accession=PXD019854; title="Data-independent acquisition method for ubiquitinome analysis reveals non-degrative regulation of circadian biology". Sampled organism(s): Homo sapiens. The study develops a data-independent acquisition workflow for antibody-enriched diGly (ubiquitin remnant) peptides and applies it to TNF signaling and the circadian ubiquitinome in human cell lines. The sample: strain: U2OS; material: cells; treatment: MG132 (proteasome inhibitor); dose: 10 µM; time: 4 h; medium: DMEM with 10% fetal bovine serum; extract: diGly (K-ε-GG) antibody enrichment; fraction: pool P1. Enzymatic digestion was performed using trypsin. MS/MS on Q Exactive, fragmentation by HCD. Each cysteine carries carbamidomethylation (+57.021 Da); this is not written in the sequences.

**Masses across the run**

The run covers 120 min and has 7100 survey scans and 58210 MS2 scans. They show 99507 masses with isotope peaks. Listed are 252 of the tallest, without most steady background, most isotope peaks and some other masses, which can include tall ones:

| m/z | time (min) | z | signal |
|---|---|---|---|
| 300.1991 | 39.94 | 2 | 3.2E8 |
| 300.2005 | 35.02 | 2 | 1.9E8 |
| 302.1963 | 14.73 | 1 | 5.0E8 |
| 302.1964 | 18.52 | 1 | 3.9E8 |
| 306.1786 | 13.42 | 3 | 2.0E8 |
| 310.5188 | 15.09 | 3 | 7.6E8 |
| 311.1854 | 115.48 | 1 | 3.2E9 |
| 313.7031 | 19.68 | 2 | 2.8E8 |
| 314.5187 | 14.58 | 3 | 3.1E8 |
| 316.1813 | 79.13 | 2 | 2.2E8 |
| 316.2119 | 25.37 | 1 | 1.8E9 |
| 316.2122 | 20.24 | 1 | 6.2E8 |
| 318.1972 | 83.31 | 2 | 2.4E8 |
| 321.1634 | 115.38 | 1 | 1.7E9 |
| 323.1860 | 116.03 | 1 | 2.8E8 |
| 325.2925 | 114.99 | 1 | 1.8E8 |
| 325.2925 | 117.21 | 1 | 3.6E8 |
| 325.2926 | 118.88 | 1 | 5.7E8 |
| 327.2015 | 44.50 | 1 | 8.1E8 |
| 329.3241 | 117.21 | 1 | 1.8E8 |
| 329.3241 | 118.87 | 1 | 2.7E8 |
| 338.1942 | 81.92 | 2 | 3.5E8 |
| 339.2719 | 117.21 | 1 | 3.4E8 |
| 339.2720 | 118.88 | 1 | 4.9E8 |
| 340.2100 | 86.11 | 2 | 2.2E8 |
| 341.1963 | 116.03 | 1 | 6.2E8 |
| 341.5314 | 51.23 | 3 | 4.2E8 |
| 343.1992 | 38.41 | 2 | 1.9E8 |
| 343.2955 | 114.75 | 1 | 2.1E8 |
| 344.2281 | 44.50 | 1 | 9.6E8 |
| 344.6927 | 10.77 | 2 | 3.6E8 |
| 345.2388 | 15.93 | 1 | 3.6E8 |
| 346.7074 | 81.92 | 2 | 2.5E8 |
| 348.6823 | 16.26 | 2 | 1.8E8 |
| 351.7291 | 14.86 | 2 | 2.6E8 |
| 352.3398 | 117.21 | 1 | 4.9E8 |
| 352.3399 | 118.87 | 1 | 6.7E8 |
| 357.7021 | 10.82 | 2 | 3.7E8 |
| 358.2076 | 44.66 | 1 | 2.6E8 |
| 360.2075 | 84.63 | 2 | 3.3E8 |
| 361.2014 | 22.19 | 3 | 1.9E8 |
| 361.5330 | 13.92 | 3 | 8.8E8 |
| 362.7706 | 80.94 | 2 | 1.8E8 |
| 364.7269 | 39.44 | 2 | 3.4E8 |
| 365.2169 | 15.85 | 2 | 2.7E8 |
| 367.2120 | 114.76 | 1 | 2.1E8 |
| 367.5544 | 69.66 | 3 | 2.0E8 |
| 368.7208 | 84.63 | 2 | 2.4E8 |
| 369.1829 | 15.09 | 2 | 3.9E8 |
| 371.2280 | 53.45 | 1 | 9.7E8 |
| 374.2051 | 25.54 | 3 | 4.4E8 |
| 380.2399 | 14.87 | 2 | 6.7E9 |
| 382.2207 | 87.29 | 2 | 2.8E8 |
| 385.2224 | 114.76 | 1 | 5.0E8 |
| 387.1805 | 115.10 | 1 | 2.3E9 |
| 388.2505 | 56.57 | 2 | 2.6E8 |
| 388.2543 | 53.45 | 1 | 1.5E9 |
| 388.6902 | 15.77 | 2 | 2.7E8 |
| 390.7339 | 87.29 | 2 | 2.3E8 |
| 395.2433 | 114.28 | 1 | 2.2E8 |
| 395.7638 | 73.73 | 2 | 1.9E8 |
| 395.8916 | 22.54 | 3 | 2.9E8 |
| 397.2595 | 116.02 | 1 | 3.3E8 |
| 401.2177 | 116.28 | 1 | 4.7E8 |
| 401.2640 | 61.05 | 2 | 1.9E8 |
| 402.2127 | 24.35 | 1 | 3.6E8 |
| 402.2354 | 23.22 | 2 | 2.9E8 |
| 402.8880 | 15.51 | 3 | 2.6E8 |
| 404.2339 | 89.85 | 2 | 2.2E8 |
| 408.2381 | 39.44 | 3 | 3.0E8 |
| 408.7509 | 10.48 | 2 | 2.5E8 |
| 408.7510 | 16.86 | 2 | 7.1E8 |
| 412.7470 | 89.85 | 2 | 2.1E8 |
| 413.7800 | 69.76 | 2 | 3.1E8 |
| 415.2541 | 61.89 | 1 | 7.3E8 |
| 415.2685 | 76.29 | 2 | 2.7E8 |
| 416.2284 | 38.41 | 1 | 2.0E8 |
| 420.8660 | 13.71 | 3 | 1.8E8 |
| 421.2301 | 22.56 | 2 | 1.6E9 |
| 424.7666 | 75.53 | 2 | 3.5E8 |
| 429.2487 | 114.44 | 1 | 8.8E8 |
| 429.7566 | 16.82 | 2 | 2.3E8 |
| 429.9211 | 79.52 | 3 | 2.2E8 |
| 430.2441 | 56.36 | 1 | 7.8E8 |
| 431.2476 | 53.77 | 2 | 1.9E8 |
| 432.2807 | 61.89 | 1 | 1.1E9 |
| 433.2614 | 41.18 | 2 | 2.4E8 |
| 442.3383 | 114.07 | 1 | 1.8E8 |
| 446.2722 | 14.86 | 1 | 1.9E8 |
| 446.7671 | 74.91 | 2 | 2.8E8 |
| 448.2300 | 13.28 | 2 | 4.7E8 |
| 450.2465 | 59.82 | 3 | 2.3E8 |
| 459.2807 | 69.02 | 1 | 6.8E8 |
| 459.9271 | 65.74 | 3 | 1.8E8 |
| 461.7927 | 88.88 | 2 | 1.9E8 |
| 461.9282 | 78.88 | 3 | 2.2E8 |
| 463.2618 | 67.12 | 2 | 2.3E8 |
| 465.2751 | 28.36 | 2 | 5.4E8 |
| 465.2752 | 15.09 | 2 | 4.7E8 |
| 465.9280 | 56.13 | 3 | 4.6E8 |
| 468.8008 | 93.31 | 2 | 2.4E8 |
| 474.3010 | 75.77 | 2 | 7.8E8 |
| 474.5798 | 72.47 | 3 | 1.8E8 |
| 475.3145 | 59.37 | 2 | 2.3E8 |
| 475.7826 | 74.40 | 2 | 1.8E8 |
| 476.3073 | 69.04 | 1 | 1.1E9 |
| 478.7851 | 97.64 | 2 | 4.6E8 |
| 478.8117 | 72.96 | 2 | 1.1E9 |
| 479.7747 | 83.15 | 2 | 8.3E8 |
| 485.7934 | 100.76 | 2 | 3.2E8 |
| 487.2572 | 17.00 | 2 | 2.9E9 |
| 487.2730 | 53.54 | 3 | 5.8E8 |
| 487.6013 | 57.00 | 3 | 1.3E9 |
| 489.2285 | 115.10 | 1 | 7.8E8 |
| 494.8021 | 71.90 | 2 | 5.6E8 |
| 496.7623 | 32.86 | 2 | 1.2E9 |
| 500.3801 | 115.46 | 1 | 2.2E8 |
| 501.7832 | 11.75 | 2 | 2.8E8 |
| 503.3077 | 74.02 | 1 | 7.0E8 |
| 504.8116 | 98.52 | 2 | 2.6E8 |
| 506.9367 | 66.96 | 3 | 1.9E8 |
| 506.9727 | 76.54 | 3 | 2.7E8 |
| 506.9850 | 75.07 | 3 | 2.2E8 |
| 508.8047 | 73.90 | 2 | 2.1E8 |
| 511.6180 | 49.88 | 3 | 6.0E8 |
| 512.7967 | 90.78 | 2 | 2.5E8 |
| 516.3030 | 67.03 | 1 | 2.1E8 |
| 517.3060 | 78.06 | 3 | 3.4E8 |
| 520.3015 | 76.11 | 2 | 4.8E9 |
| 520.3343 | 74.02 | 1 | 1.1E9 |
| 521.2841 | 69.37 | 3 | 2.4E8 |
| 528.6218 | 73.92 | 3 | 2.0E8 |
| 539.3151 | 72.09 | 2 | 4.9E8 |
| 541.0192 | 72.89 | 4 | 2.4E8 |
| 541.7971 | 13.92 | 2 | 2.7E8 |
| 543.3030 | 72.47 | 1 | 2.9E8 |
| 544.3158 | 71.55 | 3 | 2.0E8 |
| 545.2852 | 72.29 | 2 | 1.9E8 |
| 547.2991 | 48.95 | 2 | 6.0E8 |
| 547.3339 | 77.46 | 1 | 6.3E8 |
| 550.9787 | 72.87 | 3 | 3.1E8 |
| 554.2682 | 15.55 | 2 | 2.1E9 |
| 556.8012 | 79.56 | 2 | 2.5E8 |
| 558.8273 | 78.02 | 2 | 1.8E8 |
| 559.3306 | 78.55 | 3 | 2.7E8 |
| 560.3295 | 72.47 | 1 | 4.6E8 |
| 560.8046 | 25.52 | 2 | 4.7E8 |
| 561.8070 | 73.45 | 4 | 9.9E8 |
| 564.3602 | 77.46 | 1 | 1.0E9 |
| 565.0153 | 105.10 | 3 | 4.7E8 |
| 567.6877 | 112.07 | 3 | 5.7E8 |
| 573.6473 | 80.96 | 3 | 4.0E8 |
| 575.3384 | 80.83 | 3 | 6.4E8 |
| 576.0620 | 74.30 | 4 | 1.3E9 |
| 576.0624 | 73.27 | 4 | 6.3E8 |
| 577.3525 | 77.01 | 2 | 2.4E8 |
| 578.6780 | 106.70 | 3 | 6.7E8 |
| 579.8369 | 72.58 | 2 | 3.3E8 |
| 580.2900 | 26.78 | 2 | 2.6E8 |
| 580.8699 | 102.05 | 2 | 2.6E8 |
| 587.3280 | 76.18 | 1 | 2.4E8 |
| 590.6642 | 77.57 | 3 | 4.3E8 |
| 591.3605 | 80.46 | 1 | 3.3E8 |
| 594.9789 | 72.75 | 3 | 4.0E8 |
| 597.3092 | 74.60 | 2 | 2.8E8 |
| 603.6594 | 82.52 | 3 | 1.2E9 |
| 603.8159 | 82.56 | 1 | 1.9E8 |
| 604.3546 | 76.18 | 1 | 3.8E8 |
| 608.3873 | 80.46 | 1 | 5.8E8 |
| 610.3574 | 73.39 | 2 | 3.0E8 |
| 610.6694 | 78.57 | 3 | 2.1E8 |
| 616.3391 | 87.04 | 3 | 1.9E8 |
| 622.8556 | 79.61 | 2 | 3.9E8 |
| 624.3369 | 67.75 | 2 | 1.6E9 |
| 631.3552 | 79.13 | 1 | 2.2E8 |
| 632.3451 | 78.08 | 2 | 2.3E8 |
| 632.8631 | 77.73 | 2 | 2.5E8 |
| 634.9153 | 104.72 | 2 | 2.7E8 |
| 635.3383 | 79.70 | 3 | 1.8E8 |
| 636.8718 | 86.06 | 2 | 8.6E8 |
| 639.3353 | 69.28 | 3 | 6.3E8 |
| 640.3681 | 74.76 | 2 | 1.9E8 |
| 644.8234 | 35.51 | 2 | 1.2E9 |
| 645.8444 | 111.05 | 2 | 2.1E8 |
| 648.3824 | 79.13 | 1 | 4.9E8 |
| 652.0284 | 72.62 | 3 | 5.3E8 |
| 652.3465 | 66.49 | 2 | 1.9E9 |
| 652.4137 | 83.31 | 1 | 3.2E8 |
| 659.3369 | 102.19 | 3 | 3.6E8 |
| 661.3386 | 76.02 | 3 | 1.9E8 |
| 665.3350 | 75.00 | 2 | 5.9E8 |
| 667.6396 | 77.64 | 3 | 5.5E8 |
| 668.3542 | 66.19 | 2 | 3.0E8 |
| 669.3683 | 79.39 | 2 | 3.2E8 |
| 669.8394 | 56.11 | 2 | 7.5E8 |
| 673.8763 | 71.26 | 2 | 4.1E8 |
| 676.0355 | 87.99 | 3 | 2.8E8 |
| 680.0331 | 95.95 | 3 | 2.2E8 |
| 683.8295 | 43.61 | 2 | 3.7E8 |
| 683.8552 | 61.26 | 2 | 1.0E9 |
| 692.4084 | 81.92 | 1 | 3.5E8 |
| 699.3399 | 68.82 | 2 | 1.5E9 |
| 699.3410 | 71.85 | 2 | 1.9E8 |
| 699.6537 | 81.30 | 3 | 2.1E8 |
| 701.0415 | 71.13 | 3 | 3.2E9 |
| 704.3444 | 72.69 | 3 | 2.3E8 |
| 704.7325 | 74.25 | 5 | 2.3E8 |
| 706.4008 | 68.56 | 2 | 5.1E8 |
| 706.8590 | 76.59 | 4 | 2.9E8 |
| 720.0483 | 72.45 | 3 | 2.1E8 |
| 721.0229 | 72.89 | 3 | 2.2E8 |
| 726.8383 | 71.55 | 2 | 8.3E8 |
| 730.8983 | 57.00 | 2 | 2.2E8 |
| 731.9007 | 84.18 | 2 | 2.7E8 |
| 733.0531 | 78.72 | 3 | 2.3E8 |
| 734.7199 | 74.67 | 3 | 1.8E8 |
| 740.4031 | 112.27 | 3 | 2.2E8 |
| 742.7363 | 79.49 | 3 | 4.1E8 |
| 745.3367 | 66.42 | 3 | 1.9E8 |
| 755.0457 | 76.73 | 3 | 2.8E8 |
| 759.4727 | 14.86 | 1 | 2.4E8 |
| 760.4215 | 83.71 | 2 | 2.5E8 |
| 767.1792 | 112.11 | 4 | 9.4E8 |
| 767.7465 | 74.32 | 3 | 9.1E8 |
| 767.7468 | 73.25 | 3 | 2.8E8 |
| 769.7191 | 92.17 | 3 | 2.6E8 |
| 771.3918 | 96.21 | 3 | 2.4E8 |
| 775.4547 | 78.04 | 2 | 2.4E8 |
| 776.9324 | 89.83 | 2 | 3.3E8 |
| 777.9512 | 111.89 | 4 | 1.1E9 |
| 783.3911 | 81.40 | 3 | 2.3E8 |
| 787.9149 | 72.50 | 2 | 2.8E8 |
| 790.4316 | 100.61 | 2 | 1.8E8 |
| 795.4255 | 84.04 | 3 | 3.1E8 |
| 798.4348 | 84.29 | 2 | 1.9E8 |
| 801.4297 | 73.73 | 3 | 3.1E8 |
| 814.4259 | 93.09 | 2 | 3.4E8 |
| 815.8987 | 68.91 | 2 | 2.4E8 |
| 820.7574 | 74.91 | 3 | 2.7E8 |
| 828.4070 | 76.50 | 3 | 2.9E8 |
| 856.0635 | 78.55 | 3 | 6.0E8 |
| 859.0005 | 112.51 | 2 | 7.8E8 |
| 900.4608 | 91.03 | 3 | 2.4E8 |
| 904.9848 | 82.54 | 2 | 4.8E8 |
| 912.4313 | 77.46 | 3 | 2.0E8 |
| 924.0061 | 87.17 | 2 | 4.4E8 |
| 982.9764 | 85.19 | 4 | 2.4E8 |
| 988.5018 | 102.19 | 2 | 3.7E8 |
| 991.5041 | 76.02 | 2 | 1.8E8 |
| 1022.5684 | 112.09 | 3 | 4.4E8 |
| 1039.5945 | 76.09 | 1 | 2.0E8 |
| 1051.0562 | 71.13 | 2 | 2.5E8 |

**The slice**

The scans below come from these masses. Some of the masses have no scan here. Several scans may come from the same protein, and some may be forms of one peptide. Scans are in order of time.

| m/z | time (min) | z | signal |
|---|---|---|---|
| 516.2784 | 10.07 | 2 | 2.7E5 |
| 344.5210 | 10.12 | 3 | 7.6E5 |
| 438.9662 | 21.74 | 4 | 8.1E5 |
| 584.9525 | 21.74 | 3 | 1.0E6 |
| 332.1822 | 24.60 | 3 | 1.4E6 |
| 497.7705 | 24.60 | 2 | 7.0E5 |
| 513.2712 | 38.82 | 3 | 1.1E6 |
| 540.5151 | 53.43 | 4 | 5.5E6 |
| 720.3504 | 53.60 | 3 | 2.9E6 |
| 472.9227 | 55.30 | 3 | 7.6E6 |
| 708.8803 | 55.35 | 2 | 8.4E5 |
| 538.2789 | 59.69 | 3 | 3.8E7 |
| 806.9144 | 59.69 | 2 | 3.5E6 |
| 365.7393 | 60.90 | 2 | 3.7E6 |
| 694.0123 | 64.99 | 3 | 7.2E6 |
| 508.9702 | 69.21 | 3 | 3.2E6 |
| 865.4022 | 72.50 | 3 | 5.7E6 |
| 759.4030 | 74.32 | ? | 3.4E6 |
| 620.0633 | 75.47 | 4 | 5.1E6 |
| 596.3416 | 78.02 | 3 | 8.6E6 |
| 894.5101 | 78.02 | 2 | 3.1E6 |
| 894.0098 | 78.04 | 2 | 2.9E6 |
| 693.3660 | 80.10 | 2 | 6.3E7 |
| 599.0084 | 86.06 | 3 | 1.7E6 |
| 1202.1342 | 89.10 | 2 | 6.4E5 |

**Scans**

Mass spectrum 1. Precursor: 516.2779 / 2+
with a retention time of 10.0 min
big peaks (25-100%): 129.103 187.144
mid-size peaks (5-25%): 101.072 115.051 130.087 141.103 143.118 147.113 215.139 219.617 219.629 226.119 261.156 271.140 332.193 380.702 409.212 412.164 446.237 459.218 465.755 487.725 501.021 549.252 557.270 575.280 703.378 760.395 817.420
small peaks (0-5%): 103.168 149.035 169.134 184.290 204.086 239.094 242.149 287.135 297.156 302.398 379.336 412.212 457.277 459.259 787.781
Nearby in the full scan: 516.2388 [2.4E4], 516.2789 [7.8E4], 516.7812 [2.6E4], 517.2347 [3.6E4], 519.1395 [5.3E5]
Assignment: TLK[+114.0429]ENANK
Reliability: near certain, 99%
Source protein: S-methyl-5'-thioadenosine phosphorylase (MTAP, Q13126)
Labelled peaks:
y1-H2O+	129.103
y1-NH3+	130.087
y1+	147.113
a2+	187.144
b2+	215.139
y2+	261.156
y3+	332.193
y6++	409.212
y4+	446.237
b3+	457.277
y7++	465.755
y5-H2O+	557.270
y5+	575.280
y6+	817.420

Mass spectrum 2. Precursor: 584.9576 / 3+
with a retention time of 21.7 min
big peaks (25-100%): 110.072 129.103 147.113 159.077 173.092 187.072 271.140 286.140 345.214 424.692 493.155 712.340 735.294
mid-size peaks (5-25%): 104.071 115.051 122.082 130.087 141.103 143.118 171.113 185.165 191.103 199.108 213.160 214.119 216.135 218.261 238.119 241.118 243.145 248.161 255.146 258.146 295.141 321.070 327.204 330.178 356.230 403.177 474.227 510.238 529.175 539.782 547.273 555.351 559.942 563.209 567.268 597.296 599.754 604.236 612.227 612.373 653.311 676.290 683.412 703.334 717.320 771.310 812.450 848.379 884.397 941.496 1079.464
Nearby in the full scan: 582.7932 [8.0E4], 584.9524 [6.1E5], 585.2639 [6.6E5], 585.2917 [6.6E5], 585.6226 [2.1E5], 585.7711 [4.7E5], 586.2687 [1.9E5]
Assignment: SK[+114.0429]TEDHEEAGPLPTK
Reliability: very likely, 90%
Source protein: Transmembrane protein 59 (TMEM59, Q9BXS4)
Labelled peaks:
H immonium	110.072
y1-H2O+	129.103
y1-NH3+	130.087
y1+	147.113
y2+	248.161
y3-H2O+	327.204
b2+	330.178
y3+	345.214
y10++	539.782
y5+	555.351
y11++	597.296
b10++	599.754
y6+	612.373
y7+	683.412
y13-H2O++	703.334
y13++	712.340
y8+	812.450
y9+	941.496

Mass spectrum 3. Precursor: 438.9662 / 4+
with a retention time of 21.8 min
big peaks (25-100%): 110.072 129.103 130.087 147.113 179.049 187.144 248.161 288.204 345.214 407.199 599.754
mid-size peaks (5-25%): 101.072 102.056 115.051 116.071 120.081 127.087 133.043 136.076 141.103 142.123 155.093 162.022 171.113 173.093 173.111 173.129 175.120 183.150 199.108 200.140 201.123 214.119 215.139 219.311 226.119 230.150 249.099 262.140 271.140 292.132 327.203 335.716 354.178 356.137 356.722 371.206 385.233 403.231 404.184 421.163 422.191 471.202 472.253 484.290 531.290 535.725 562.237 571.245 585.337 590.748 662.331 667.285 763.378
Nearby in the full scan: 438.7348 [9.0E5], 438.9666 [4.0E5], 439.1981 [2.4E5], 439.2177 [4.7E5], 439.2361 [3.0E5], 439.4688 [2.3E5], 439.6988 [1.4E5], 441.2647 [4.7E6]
Same neutral mass as scan 2, in a different charge state and at about the same time. Recurring here: that scan's b10++, y1+, y2+ and y3+.
Assignment: SK[+114.0429]TEDHEEAGPLPTK
Reliability: near certain, 99%
Source protein: Transmembrane protein 59 (TMEM59, Q9BXS4)
Labelled peaks:
E immonium	102.056
H immonium	110.072
y2-NH3++	116.071
y1-H2O+	129.103
y1-NH3+	130.087
y1+	147.113
y3++	173.111
int. AGP	226.119
y2-H2O+	230.150
y2+	248.161
y3-H2O+	327.203
y3+	345.214
a3+	403.231
b7++	471.202
b8++	535.725
b9-H2O++	562.237
b9++	571.245
b10-H2O++	590.748
b10++	599.754

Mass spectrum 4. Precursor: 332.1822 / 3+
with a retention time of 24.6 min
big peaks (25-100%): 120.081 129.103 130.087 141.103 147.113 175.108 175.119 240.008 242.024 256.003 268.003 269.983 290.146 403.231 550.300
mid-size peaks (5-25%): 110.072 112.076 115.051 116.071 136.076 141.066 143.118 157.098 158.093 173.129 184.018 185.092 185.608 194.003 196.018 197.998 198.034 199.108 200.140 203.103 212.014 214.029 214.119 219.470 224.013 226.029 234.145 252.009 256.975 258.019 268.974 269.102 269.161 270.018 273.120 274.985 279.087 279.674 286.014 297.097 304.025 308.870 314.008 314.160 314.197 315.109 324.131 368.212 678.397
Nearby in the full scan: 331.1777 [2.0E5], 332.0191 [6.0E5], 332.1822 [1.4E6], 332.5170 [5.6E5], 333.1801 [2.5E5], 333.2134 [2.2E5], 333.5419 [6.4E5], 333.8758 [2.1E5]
Assignment: TTK[+114.0429]FLDR
Reliability: very likely, 90%
Source protein: Collagen alpha-1(V) chain (COL5A1, P20908)
Labelled peaks:
F immonium	120.081
y1-NH3+	158.093
a2+	175.108
y1+	175.119
b2-H2O+	185.092
b2+	203.103
b3-H2O++	214.119
y2-NH3+	273.120
y2+	290.146
y3+	403.231
y4+	550.300

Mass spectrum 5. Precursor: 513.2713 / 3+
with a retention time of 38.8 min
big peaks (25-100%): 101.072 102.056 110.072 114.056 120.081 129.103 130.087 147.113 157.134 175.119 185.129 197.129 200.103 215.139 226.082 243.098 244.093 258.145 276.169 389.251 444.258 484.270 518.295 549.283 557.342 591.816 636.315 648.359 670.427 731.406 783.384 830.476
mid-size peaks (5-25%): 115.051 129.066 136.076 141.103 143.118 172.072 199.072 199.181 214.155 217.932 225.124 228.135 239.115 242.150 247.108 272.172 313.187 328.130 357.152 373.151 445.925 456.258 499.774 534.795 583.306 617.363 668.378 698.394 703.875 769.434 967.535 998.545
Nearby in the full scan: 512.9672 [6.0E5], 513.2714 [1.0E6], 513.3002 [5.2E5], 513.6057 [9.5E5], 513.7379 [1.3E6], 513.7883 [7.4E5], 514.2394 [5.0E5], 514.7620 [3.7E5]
Assignment: [+42.0106]-AELNTHVNVK[+114.0429]EK
Reliability: near certain, 99%
Source protein: SPATS2-like protein (SPATS2L, Q9NUQ6)
Labelled peaks:
E immonium	102.056
H immonium	110.072
b1+	114.056
y1-H2O+	129.103
y1-NH3+	130.087
y1+	147.113
b2+	243.098
y2-H2O+	258.145
int. VNV	313.187
int. NVK[+114.0429]	456.258
y7++	484.270
y3+	518.295
y8++	534.795
y9-NH3++	583.306
y9++	591.816
y4+	617.363
y10++	648.359
y11-H2O++	703.875
y5+	731.406
y6+	830.476
y7+	967.535

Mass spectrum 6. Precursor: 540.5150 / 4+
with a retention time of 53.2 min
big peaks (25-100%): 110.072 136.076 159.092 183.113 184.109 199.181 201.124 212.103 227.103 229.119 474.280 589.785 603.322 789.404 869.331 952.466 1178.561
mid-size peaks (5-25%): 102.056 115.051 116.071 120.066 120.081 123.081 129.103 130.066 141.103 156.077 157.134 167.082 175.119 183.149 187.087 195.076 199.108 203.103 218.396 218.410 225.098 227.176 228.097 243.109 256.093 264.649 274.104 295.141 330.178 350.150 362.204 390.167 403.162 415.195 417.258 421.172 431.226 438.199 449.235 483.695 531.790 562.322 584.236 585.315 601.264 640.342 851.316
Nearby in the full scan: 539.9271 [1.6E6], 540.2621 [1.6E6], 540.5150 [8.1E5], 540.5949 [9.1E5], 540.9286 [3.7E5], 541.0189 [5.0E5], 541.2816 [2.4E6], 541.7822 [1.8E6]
Assignment: TEDHEEAGPLPTK[+114.0429]VNLAHS
Reliability: toss-up, 60%
Source protein: Transmembrane protein 59 (TMEM59, Q9BXS4), if the peptide is right
Labelled peaks:
E immonium	102.056
H immonium	110.072
a2+	203.103
y2-H2O+	225.098
y2+	243.109
b9++	483.695
y9-H2O++	531.790
y6+	640.342
b8-H2O+	851.316
b8+	869.331

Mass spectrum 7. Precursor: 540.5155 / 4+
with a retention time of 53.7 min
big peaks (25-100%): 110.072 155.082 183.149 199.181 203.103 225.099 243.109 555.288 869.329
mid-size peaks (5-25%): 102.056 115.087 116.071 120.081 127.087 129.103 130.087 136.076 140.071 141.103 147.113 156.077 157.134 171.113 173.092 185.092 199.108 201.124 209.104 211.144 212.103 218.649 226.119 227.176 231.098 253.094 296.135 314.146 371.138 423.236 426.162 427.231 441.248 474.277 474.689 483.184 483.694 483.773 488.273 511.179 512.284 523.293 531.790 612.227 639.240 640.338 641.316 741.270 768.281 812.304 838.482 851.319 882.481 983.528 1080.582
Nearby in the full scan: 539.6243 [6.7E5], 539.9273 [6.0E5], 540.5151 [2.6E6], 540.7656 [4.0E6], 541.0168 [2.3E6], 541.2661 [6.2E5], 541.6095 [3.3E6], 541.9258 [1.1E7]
Assignment: TEDHEEAGPLPTK[+114.0429]VNLAHS
Reliability: near certain, 99%
Source protein: Transmembrane protein 59 (TMEM59, Q9BXS4)
Labelled peaks:
E immonium	102.056
H immonium	110.072
int. GP-CO	127.087
int. GP	155.082
int. PT-CO	171.113
int. PL-CO	183.149
int. PT	199.108
a2+	203.103
int. AH	209.104
int. PL	211.144
y2-H2O+	225.099
int. AGP	226.119
b2+	231.098
y2+	243.109
int. DH	253.094
y3-H2O+	296.135
y3+	314.146
b6++	371.138
int. PTK[+114.0429]-H2O	423.236
b8-H2O++	426.162
y4+	427.231
int. PTK[+114.0429]	441.248
b9-H2O++	474.689
b4+	483.184
b9++	483.694
int. EDHE	511.179
y9-H2O++	531.790
b5+	612.227
y6+	640.338
b6+	741.270
b7+	812.304
b8-H2O+	851.319
b8+	869.329
y7+	882.481
y8+	983.528
y9+	1080.582

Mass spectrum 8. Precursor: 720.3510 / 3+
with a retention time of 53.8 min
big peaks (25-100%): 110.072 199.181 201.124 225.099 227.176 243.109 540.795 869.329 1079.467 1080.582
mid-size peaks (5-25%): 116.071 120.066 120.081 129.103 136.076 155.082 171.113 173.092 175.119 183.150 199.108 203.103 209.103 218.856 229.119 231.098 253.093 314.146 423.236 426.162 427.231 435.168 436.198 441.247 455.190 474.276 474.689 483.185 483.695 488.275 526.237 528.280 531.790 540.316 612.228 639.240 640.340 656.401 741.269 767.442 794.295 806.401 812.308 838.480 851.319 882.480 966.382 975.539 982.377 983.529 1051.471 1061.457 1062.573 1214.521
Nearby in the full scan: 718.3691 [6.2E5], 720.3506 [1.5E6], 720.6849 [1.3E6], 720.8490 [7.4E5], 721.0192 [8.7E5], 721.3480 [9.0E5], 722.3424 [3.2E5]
Same neutral mass as scan 7, at another charge and at about the same time. Shared peaks include that scan's b9++, y2+, y3+, y4+, y6+, y7+, y8+ and y9+.
Assignment: TEDHEEAGPLPTK[+114.0429]VNLAHS
Reliability: near certain, 99%
Source protein: Transmembrane protein 59 (TMEM59, Q9BXS4)
Labelled peaks:
H immonium	110.072
int. GP	155.082
int. PT-CO	171.113
int. PT	199.108
a2+	203.103
int. AH	209.103
y2-H2O+	225.099
b2+	231.098
y2+	243.109
int. DH	253.093
y3+	314.146
int. PTK[+114.0429]-H2O	423.236
b8-H2O++	426.162
y4+	427.231
b8++	435.168
int. PTK[+114.0429]	441.247
a4+	455.190
b9-H2O++	474.689
b4+	483.185
b9++	483.695
y9-H2O++	531.790
int. PTK[+114.0429]V	540.316
y9++	540.795
b5+	612.228
y6+	640.340
b6+	741.269
int. PTK[+114.0429]VNL	767.442
b7-H2O+	794.295
b7+	812.308
b8-H2O+	851.319
b8+	869.329
y7+	882.480
b9+	966.382
y8+	983.529
a10+	1051.471
b10-H2O+	1061.457
y9-H2O+	1062.573
b10+	1079.467
y9+	1080.582

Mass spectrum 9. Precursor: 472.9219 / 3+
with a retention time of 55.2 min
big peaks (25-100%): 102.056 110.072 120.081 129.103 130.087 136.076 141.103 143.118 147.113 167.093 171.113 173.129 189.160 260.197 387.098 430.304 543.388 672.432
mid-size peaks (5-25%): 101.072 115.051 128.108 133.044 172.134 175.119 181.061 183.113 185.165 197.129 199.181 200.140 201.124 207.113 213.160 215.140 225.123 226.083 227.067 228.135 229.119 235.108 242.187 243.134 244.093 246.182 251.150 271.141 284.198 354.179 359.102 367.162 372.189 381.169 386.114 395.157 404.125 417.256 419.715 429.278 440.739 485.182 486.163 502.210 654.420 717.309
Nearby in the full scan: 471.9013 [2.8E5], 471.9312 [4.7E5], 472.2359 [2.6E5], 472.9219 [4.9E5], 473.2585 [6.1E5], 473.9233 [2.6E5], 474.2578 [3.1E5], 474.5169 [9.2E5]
Assignment: QDCVK[+114.0429]EIGLLK
Reliability: near certain, 99%
Source protein: Serine/threonine-protein kinase Nek6 (NEK6, Q9HC98)
Labelled peaks:
a1+	101.072
E immonium	102.056
y1-H2O+	129.103
y1-NH3+	130.087
C(cam) immonium	133.044
y1+	147.113
b2-H2O+	226.083
b2-NH3+	227.067
y2-H2O+	242.187
b2+	244.093
y2+	260.197
int. IGL	284.198
b3-H2O+	386.114
b3-NH3+	387.098
b3+	404.125
y4+	430.304
b4-H2O+	485.182
b4-NH3+	486.163
y5+	543.388
y6-H2O+	654.420
y6+	672.432

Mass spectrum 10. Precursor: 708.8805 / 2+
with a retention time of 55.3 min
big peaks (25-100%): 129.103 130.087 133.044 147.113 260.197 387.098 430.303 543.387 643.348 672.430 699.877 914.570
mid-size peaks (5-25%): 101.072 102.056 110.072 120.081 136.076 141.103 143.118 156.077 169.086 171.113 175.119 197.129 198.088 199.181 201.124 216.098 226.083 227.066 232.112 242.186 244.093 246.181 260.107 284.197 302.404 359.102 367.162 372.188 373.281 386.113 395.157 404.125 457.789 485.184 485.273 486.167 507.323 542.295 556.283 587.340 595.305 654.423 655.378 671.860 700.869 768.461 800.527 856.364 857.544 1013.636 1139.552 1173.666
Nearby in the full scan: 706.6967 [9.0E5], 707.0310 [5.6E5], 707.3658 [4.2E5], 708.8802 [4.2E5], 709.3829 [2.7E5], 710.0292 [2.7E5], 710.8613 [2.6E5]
Same neutral mass as scan 9, at another charge and at about the same time. Shared peaks include that scan's b2+, b3+, y1+, y2+, y4+, y5+ and y6+.
Assignment: QDCVK[+114.0429]EIGLLK
Reliability: near certain, 99%
Source protein: Serine/threonine-protein kinase Nek6 (NEK6, Q9HC98)
Labelled peaks:
a1+	101.072
E immonium	102.056
y1-H2O+	129.103
y1-NH3+	130.087
C(cam) immonium	133.044
int. IG-CO	143.118
y1+	147.113
int. IG	171.113
a2+	216.098
b2-H2O+	226.083
b2-NH3+	227.066
int. CV-CO	232.112
y2-H2O+	242.186
b2+	244.093
int. CV	260.107
y2+	260.197
int. IGL	284.197
int. K[+114.0429]E	372.188
y3+	373.281
b3-H2O+	386.113
b3-NH3+	387.098
b3+	404.125
y4+	430.303
y7++	457.789
b4-H2O+	485.184
int. K[+114.0429]EI	485.273
b4-NH3+	486.167
y8++	507.323
int. K[+114.0429]EIG	542.295
y5+	543.387
y9++	587.340
y6-H2O+	654.423
y6+	672.430
p-H2O++	699.877
b6-H2O+	856.364
y7+	914.570
y8+	1013.636
b9-H2O+	1139.552
y9+	1173.666

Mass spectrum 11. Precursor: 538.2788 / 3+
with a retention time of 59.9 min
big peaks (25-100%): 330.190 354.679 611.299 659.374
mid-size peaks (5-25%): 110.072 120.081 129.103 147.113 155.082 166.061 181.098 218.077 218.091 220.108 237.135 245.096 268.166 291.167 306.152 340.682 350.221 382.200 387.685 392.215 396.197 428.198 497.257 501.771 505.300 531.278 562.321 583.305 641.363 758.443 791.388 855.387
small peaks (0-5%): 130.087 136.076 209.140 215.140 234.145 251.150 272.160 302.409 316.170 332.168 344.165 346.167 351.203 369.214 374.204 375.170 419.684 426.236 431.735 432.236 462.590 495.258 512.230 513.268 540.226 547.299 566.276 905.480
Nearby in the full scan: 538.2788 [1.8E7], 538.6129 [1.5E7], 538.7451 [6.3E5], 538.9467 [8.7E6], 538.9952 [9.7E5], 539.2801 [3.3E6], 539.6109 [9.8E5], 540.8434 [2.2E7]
Assignment: VHLM[+15.9949]NPM[+15.9949]VPGLTGSK
Reliability: near certain, 99%
Source protein: Tyrosine--tRNA ligase, cytoplasmic (YARS1, P54577)
Labelled peaks:
H immonium	110.072
y1-H2O+	129.103
y1-NH3+	130.087
y1+	147.113
int. PG	155.082
a2+	209.140
int. LT	215.140
y2+	234.145
b2+	237.135
int. PM[+15.9949]	245.096
int. HL	251.150
int. PGL	268.166
int. GLT	272.160
y3+	291.167
b5++	306.152
y7++	330.190
int. PM[+15.9949]V	344.165
b6-NH3++	346.167
b3+	350.221
b6++	354.679
int. PGLT	369.214
y4-H2O+	374.204
int. LM[+15.9949]N	375.170
y4+	392.215
b7-NH3++	419.684
int. PGLTG	426.236
b7++	428.198
b4+	497.257
y10++	501.771
y5+	505.300
int. HLM[+15.9949]N	512.230
int. PGLTGS	513.268
b5-CH4SO+	547.299
y6+	562.321
a5+	583.305
b5+	611.299
y7-H2O+	641.363
y7+	659.374
y8+	758.443
b7-CH4SO+	791.388
b7+	855.387
y9+	905.480

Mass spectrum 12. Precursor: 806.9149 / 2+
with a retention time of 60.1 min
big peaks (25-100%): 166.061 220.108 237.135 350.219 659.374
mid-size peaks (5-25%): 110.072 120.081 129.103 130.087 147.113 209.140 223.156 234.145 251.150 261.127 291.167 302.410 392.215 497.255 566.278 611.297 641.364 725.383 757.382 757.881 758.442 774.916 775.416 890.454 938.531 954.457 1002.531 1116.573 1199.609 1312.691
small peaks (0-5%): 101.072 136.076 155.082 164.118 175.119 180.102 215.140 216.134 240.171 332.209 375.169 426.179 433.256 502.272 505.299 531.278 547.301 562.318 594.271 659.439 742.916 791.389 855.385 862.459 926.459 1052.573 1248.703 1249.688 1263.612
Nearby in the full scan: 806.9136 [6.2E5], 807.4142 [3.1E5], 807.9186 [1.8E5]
Same neutral mass as scan 11, at another charge and at about the same time. The peaks in common include scan 11's y1+, y2+, y3+, y4+, y5+, y6+, y7+ and y8+.
Assignment: VHLM[+15.9949]NPM[+15.9949]VPGLTGSK
Reliability: near certain, 99%
Source protein: Tyrosine--tRNA ligase, cytoplasmic (YARS1, P54577)
Labelled peaks:
H immonium	110.072
y1-H2O+	129.103
y1-NH3+	130.087
y1+	147.113
int. PG	155.082
a2+	209.140
int. LT	215.140
y2-H2O+	216.134
int. HL-CO	223.156
y2+	234.145
b2+	237.135
int. HL	251.150
int. LM[+15.9949]	261.127
y3+	291.167
b3-H2O+	332.209
b3+	350.219
int. LM[+15.9949]N	375.169
y4+	392.215
b4-CH4SO+	433.256
b4+	497.255
y5+	505.299
b5-CH4SO+	547.301
y6+	562.318
b5-NH3+	594.271
b5+	611.297
y7-H2O+	641.364
y7+	659.374
y14-CH4SO++	725.383
y14++	757.382
y14++ M+1	757.881
y8+	758.442
p-CH4SO++	774.916
p-CH4SO++ M+1	775.416
b7-CH4SO+	791.389
b7+	855.385
b8-CH4SO+	890.454
a8+	926.459
y10-CH4SO+	938.531
b8+	954.457
y10+	1002.531
y11-CH4SO+	1052.573
y11+	1116.573
y12-CH4SO+	1199.609
y12+	1263.612
y13-CH4SO+	1312.691

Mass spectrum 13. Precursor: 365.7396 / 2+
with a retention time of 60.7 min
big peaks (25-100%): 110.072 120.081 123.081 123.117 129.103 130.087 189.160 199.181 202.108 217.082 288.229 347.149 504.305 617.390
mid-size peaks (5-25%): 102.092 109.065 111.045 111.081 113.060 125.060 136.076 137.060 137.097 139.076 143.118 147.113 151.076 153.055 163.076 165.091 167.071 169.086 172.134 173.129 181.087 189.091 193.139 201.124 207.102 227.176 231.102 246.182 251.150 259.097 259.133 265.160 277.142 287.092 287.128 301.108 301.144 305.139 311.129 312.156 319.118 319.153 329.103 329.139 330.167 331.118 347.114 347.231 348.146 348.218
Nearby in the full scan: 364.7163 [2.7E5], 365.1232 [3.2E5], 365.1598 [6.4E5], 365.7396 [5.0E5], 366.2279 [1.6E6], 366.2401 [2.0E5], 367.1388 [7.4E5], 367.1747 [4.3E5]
Assignment: not identified

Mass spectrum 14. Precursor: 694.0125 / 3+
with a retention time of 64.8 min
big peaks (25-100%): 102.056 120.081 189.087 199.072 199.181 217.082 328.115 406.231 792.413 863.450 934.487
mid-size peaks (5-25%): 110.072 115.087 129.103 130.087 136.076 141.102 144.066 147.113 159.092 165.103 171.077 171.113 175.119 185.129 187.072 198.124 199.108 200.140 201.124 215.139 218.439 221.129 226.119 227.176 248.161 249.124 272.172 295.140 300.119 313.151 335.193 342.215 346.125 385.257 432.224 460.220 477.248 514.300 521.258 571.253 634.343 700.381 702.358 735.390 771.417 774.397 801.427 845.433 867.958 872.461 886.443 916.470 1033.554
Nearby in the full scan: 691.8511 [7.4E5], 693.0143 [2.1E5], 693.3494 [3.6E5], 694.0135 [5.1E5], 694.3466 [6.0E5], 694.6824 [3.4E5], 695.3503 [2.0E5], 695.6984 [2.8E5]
Assignment: DTEPTNFK[+114.0429]VAAGTLDASTK
Reliability: near certain, 99%
Source protein: Condensin complex subunit 2 (NCAPH, Q15003)
Labelled peaks:
E immonium	102.056
F immonium	120.081
y1-H2O+	129.103
y1-NH3+	130.087
y1+	147.113
y3-H2O++	159.092
int. VA	171.113
int. DA	187.072
a2+	189.087
b2-H2O+	199.072
int. PT	199.108
int. TL	215.139
b2+	217.082
y2+	248.161
int. PTN-H2O	295.140
int. PTN	313.151
b3-H2O+	328.115
y3+	335.193
int. K[+114.0429]V	342.215
b3+	346.125
y4+	406.231
y9++	432.224
int. PTNF	460.220
y5+	521.258
y6+	634.343
int. PTNFK[+114.0429]	702.358
y7+	735.390
y8-H2O+	774.397
y8+	792.413
int. PTNFK[+114.0429]V	801.427
y9-H2O+	845.433
y9+	863.450
y16++	867.958
y10-H2O+	916.470
y10+	934.487
y11+	1033.554

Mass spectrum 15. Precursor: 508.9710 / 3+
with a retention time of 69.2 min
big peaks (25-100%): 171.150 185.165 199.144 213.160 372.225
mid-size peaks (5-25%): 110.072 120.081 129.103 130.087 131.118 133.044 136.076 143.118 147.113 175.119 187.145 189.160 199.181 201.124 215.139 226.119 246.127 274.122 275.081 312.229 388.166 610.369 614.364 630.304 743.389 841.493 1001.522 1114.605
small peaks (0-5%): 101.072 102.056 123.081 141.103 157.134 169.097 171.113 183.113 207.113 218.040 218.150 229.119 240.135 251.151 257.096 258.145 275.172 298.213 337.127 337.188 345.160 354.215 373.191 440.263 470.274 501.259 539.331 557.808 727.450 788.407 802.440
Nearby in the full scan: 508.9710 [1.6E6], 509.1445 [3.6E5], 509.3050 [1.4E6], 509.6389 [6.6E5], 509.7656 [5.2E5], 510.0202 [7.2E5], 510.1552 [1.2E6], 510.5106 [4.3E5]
Assignment: LVVVLCNLK[+114.0429]PQK
Reliability: near certain, 99%
Source protein: Tyrosine--tRNA ligase, cytoplasmic (YARS1, P54577)
Labelled peaks:
Q immonium	101.072
y1-H2O+	129.103
y1-NH3+	130.087
C(cam) immonium	133.044
y1+	147.113
int. VV-CO	171.150
a2+	185.165
int. VV	199.144
b2+	213.160
int. PQ	226.119
int. LC-CO	246.127
y2-NH3+	258.145
int. LC	274.122
int. CN	275.081
y2+	275.172
int. VVV	298.213
b3+	312.229
y3-H2O+	354.215
y3+	372.225
int. VLC	373.191
int. LCN	388.166
int. NLK[+114.0429]	470.274
y8++	557.808
y4+	614.364
int. CNLK[+114.0429]	630.304
y5+	727.450
y6+	841.493
y7+	1001.522
y8+	1114.605

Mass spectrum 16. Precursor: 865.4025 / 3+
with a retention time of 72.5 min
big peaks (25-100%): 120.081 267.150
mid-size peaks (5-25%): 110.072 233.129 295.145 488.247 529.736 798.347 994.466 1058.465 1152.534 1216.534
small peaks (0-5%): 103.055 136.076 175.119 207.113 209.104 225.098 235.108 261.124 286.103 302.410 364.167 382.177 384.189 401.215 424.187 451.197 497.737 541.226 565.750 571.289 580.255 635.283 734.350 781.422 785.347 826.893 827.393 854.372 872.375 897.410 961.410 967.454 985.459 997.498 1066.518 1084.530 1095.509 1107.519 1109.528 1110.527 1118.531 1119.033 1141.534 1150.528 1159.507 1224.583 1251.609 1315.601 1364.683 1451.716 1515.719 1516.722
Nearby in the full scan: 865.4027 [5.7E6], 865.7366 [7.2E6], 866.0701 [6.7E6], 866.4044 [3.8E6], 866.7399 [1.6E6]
Assignment: FFSSETTAAHSLVGTPYYM[+15.9949]SPER
Reliability: near certain, 99%
Source protein: Serine/threonine-protein kinase Nek6 (NEK6, Q9HC98)
Labelled peaks:
H immonium	110.072
F immonium	120.081
Y immonium	136.076
y1+	175.119
int. FS-CO	207.113
int. AH	209.104
int. HS	225.098
int. PY-CO	233.129
int. FS	235.108
int. PY	261.124
a2+	267.150
b2+	295.145
b3-H2O+	364.167
b3+	382.177
y3-NH3+	384.189
y3+	401.215
int. PYY	424.187
b4-H2O+	451.197
y4+	488.247
y8-CH4SO++	497.737
y8++	529.736
y9++	580.255
y5+	635.283
y6-CH4SO+	734.350
y6+	798.347
y14++	826.893
y14++ M+1	827.393
y7-CH4SO+	897.410
y7+	961.410
y8-CH4SO+	994.466
y8+	1058.465
y9-CH4SO+	1095.509
y21-CH4SO++	1118.531
y21-CH4SO++ M+1	1119.033
y21-H2O++	1141.534
y21++	1150.528
y10-CH4SO+	1152.534
y9+	1159.507
y10+	1216.534
y11-CH4SO+	1251.609
y11+	1315.601
y12-CH4SO+	1364.683
y13-CH4SO+	1451.716
y13+	1515.719
y13+ M+1	1516.722

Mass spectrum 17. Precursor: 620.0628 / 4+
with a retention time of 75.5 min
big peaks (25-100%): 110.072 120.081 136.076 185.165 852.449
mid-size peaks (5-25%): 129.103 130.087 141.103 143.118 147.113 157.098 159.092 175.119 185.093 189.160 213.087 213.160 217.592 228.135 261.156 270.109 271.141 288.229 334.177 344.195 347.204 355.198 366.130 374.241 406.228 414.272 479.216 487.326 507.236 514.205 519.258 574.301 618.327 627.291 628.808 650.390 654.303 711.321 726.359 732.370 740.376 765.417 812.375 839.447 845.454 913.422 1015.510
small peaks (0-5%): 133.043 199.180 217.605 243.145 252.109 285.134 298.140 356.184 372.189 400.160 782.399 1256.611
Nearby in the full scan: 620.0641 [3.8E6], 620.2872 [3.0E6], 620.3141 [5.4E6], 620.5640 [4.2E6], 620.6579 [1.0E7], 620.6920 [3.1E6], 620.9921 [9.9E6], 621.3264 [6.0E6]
Assignment: VLDFHNLPDGITK[+114.0429]TTGFCATR
Reliability: near certain, 99%
Source protein: Collagen alpha-1(V) chain (COL5A1, P20908)
Labelled peaks:
H immonium	110.072
F immonium	120.081
C(cam) immonium	133.043
y1+	175.119
a2+	185.165
b2+	213.160
int. PDG	270.109
y3+	347.204
int. DFH	400.160
y4+	507.236
int. DFHN	514.205
y10++	628.808
y5+	654.303
y6+	711.321
b6+	726.359
y7+	812.375
b7+	839.447
y8+	913.422
y10+	1256.611

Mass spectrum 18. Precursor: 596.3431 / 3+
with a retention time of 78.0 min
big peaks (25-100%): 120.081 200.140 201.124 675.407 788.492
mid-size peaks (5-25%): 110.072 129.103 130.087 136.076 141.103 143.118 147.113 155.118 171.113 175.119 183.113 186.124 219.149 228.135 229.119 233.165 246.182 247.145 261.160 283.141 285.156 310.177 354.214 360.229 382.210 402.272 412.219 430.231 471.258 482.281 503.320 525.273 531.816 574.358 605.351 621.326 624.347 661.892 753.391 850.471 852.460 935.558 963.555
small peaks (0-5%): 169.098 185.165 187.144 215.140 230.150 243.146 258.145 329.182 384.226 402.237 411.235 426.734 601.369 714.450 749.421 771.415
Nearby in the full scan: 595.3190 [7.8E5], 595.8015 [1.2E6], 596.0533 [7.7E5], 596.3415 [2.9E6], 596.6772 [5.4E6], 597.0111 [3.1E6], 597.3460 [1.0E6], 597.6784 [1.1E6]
Assignment: DIK[+114.0429]PANVFITATGVVK
Reliability: near certain, 99%
Source protein: Serine/threonine-protein kinase Nek6 (NEK6, Q9HC98) (or a close relative)
Labelled peaks:
F immonium	120.081
y1-H2O+	129.103
y1-NH3+	130.087
int. PA-CO	141.103
y1+	147.113
int. PA	169.098
int. IT-CO	187.144
a2+	201.124
int. IT	215.140
int. VF-CO	219.149
b2+	229.119
int. FI-CO	233.165
y2+	246.182
int. VF	247.145
int. TGV	258.145
int. FI	261.160
int. PAN	283.141
int. ANV	285.156
int. ATGV	329.182
int. VFI	360.229
int. PANV	382.210
y4+	402.272
int. K[+114.0429]PA	411.235
b7++	426.734
b3+	471.258
y5+	503.320
y6+	574.358
y7+	675.407
b6+	753.391
b14++	771.415
y8+	788.492
b7+	852.460
y9+	935.558

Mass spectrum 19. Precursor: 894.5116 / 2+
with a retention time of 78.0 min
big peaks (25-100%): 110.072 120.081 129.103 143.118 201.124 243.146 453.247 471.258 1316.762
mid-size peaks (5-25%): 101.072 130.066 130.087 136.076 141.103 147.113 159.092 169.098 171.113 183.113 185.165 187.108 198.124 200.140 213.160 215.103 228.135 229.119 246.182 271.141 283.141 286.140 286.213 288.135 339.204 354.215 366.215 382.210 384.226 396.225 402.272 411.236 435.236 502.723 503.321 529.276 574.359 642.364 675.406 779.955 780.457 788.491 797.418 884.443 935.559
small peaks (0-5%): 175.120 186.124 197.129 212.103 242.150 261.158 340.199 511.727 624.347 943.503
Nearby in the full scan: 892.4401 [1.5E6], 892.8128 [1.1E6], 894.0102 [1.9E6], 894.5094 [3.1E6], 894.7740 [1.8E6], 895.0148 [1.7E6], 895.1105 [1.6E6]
Assignment: DIK[+114.0429]PANVFITATGVVK selected as M+1
Reliability: near certain, 99%
Source protein: Serine/threonine-protein kinase Nek6 (NEK6, Q9HC98) (or a close relative)
Labelled peaks:
F immonium	120.081
y1-H2O+	129.103
y1-NH3+	130.087
int. PA-CO	141.103
y1+	147.113
int. PA	169.098
a2+	201.124
b2+	229.119
y2+	246.182
int. PAN	283.141
int. K[+114.0429]P	340.199
int. PANV	382.210
y4+	402.272
int. K[+114.0429]PA	411.236
b3-H2O+	453.247
b3+	471.258
y5+	503.321
int. PANVF	529.276
y6+	574.359
int. PANVFI	642.364
y7+	675.406
y14++	779.955
y14++ M+1	780.457
y8+	788.491
y9+	935.559
y13+	1316.762

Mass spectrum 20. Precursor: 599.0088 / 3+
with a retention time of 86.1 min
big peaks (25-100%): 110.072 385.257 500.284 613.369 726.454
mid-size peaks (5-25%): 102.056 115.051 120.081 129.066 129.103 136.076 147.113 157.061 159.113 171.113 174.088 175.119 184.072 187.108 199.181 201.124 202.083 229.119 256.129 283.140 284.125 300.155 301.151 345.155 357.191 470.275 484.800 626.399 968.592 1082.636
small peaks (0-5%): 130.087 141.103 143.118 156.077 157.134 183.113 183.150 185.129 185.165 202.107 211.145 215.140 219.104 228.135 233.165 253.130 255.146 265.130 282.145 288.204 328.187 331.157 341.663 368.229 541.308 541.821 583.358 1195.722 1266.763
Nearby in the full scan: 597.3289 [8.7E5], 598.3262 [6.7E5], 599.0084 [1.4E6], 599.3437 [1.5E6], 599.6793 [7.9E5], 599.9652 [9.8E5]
Assignment: NSVEVALNK[+114.0429]LLDPIR
Reliability: near certain, 99%
Source protein: Tyrosine--tRNA ligase, cytoplasmic (YARS1, P54577)
Labelled peaks:
E immonium	102.056
int. VA-CO	143.118
int. AL-CO	157.134
int. SV-CO	159.113
int. VA	171.113
a2+	174.088
y1+	175.119
int. PI-CO	183.150
b2-H2O+	184.072
int. AL	185.129
int. SV	187.108
int. VE-CO	201.124
b2+	202.083
int. PI	211.145
int. LN	228.135
int. VE	229.119
int. EVA-H2O	282.145
b3-H2O+	283.140
b3-NH3+	284.125
y2+	288.204
int. EVA	300.155
b3+	301.151
int. VEV	328.187
int. NK[+114.0429]	357.191
y3-NH3+	368.229
y3+	385.257
int. LNK[+114.0429]	470.275
y7++	484.800
y4+	500.284
int. ALNK[+114.0429]	541.308
y8++	541.821
int. LNK[+114.0429]L	583.358
y5+	613.369
y6+	726.454
y7+	968.592
y8+	1082.636
y9+	1195.722
y10+	1266.763

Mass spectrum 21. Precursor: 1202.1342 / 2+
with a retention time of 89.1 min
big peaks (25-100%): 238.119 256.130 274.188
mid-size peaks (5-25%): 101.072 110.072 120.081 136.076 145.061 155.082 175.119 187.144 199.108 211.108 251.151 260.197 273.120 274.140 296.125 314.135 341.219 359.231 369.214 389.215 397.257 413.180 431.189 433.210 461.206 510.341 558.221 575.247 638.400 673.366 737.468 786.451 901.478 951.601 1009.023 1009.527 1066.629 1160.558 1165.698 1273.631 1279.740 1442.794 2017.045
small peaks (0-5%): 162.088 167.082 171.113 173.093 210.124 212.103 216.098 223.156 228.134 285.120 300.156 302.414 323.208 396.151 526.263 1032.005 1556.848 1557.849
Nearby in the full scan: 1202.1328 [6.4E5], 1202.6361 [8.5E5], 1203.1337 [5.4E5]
Assignment: ATTLPTDFNYNVDTLVQLHLK
Reliability: near certain, 99%
Source protein: Condensin complex subunit 2 (NCAPH, Q15003)
Labelled peaks:
Q immonium	101.072
H immonium	110.072
F immonium	120.081
Y immonium	136.076
b2-H2O+	155.082
int. PT-CO	171.113
b2+	173.093
int. PT	199.108
int. LH-CO	223.156
int. VQ	228.134
int. LH	251.151
b3-H2O+	256.130
y2+	260.197
b3+	274.140
int. PTD-H2O	296.125
int. PTD	314.135
int. LVQ	341.219
b4-H2O+	369.214
y3+	397.257
int. PTDF	461.206
y4+	510.341
int. PTDFN	575.247
y5+	638.400
y6+	737.468
y8+	951.601
y17++	1009.023
y17++ M+1	1009.527
y9+	1066.629
y10+	1165.698
y11+	1279.740
y12+	1442.794
y13+	1556.848
y13+ M+1	1557.849
y17+	2017.045

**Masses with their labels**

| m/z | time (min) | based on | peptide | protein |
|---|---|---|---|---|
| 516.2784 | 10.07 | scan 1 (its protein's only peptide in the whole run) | TLK[+114.0429]ENANK | MTAP (rests on one peptide) |
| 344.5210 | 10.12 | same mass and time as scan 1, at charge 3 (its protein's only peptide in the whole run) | TLK[+114.0429]ENANK | MTAP (rests on one peptide) |
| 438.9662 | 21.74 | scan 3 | SK[+114.0429]TEDHEEAGPLPTK | TMEM59 |
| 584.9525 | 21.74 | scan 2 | SK[+114.0429]TEDHEEAGPLPTK | TMEM59 |
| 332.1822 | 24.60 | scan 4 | TTK[+114.0429]FLDR | COL5A1 |
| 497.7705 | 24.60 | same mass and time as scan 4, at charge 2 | TTK[+114.0429]FLDR | COL5A1 |
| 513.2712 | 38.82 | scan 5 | [+42.0106]-AELNTHVNVK[+114.0429]EK | SPATS2L |
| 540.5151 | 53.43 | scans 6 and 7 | TEDHEEAGPLPTK[+114.0429]VNLAHS | TMEM59 |
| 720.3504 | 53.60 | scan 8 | TEDHEEAGPLPTK[+114.0429]VNLAHS | TMEM59 |
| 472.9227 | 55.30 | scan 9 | QDCVK[+114.0429]EIGLLK | NEK6 |
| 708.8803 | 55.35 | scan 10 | QDCVK[+114.0429]EIGLLK | NEK6 |
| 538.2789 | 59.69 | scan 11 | VHLM[+15.9949]NPM[+15.9949]VPGLTGSK | YARS1 |
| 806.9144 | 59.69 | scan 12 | VHLM[+15.9949]NPM[+15.9949]VPGLTGSK | YARS1 |
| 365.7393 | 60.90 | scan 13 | unknown | - |
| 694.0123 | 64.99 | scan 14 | DTEPTNFK[+114.0429]VAAGTLDASTK | NCAPH |
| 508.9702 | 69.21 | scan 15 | LVVVLCNLK[+114.0429]PQK | YARS1 |
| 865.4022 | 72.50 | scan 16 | FFSSETTAAHSLVGTPYYM[+15.9949]SPER | NEK6 |
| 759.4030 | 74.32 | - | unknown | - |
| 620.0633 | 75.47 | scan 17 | VLDFHNLPDGITK[+114.0429]TTGFCATR | COL5A1 |
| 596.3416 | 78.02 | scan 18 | DIK[+114.0429]PANVFITATGVVK | NEK6 (or a close relative) |
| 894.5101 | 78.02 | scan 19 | DIK[+114.0429]PANVFITATGVVK selected as M+1 | NEK6 (or a close relative) |
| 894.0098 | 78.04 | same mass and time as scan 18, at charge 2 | DIK[+114.0429]PANVFITATGVVK | NEK6 (or a close relative) |
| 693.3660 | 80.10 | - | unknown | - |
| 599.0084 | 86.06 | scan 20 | NSVEVALNK[+114.0429]LLDPIR | YARS1 |
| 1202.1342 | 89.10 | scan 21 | ATTLPTDFNYNVDTLVQLHLK | NCAPH |

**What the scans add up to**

- Scans 2, 3, 7 and 8: 2 peptides of Transmembrane protein 59 (TMEM59, Q9BXS4). These scans cover residues 301-321 of its 323 residues. Scan 6 may belong here too.
- Scans 4 and 17: 2 peptides of Collagen alpha-1(V) chain (COL5A1, P20908). These scans cover residues 45-65 and 187-193 of its 1838 residues.
- Scans 9, 10, 16, 18 and 19: 3 peptides of Serine/threonine-protein kinase Nek6 (NEK6, Q9HC98). These scans cover residues 88-98, 172-187 and 196-218 of its 313 residues. 1 of the peptides could also come from a close relative.
- Scans 11, 12, 15 and 20: 3 peptides of Tyrosine--tRNA ligase, cytoplasmic (YARS1, P54577). These scans cover residues 208-222, 311-325 and 419-430 of its 528 residues.
- Scans 14 and 21: 2 peptides of Condensin complex subunit 2 (NCAPH, Q15003). These scans cover residues 145-163 and 505-525 of its 741 residues.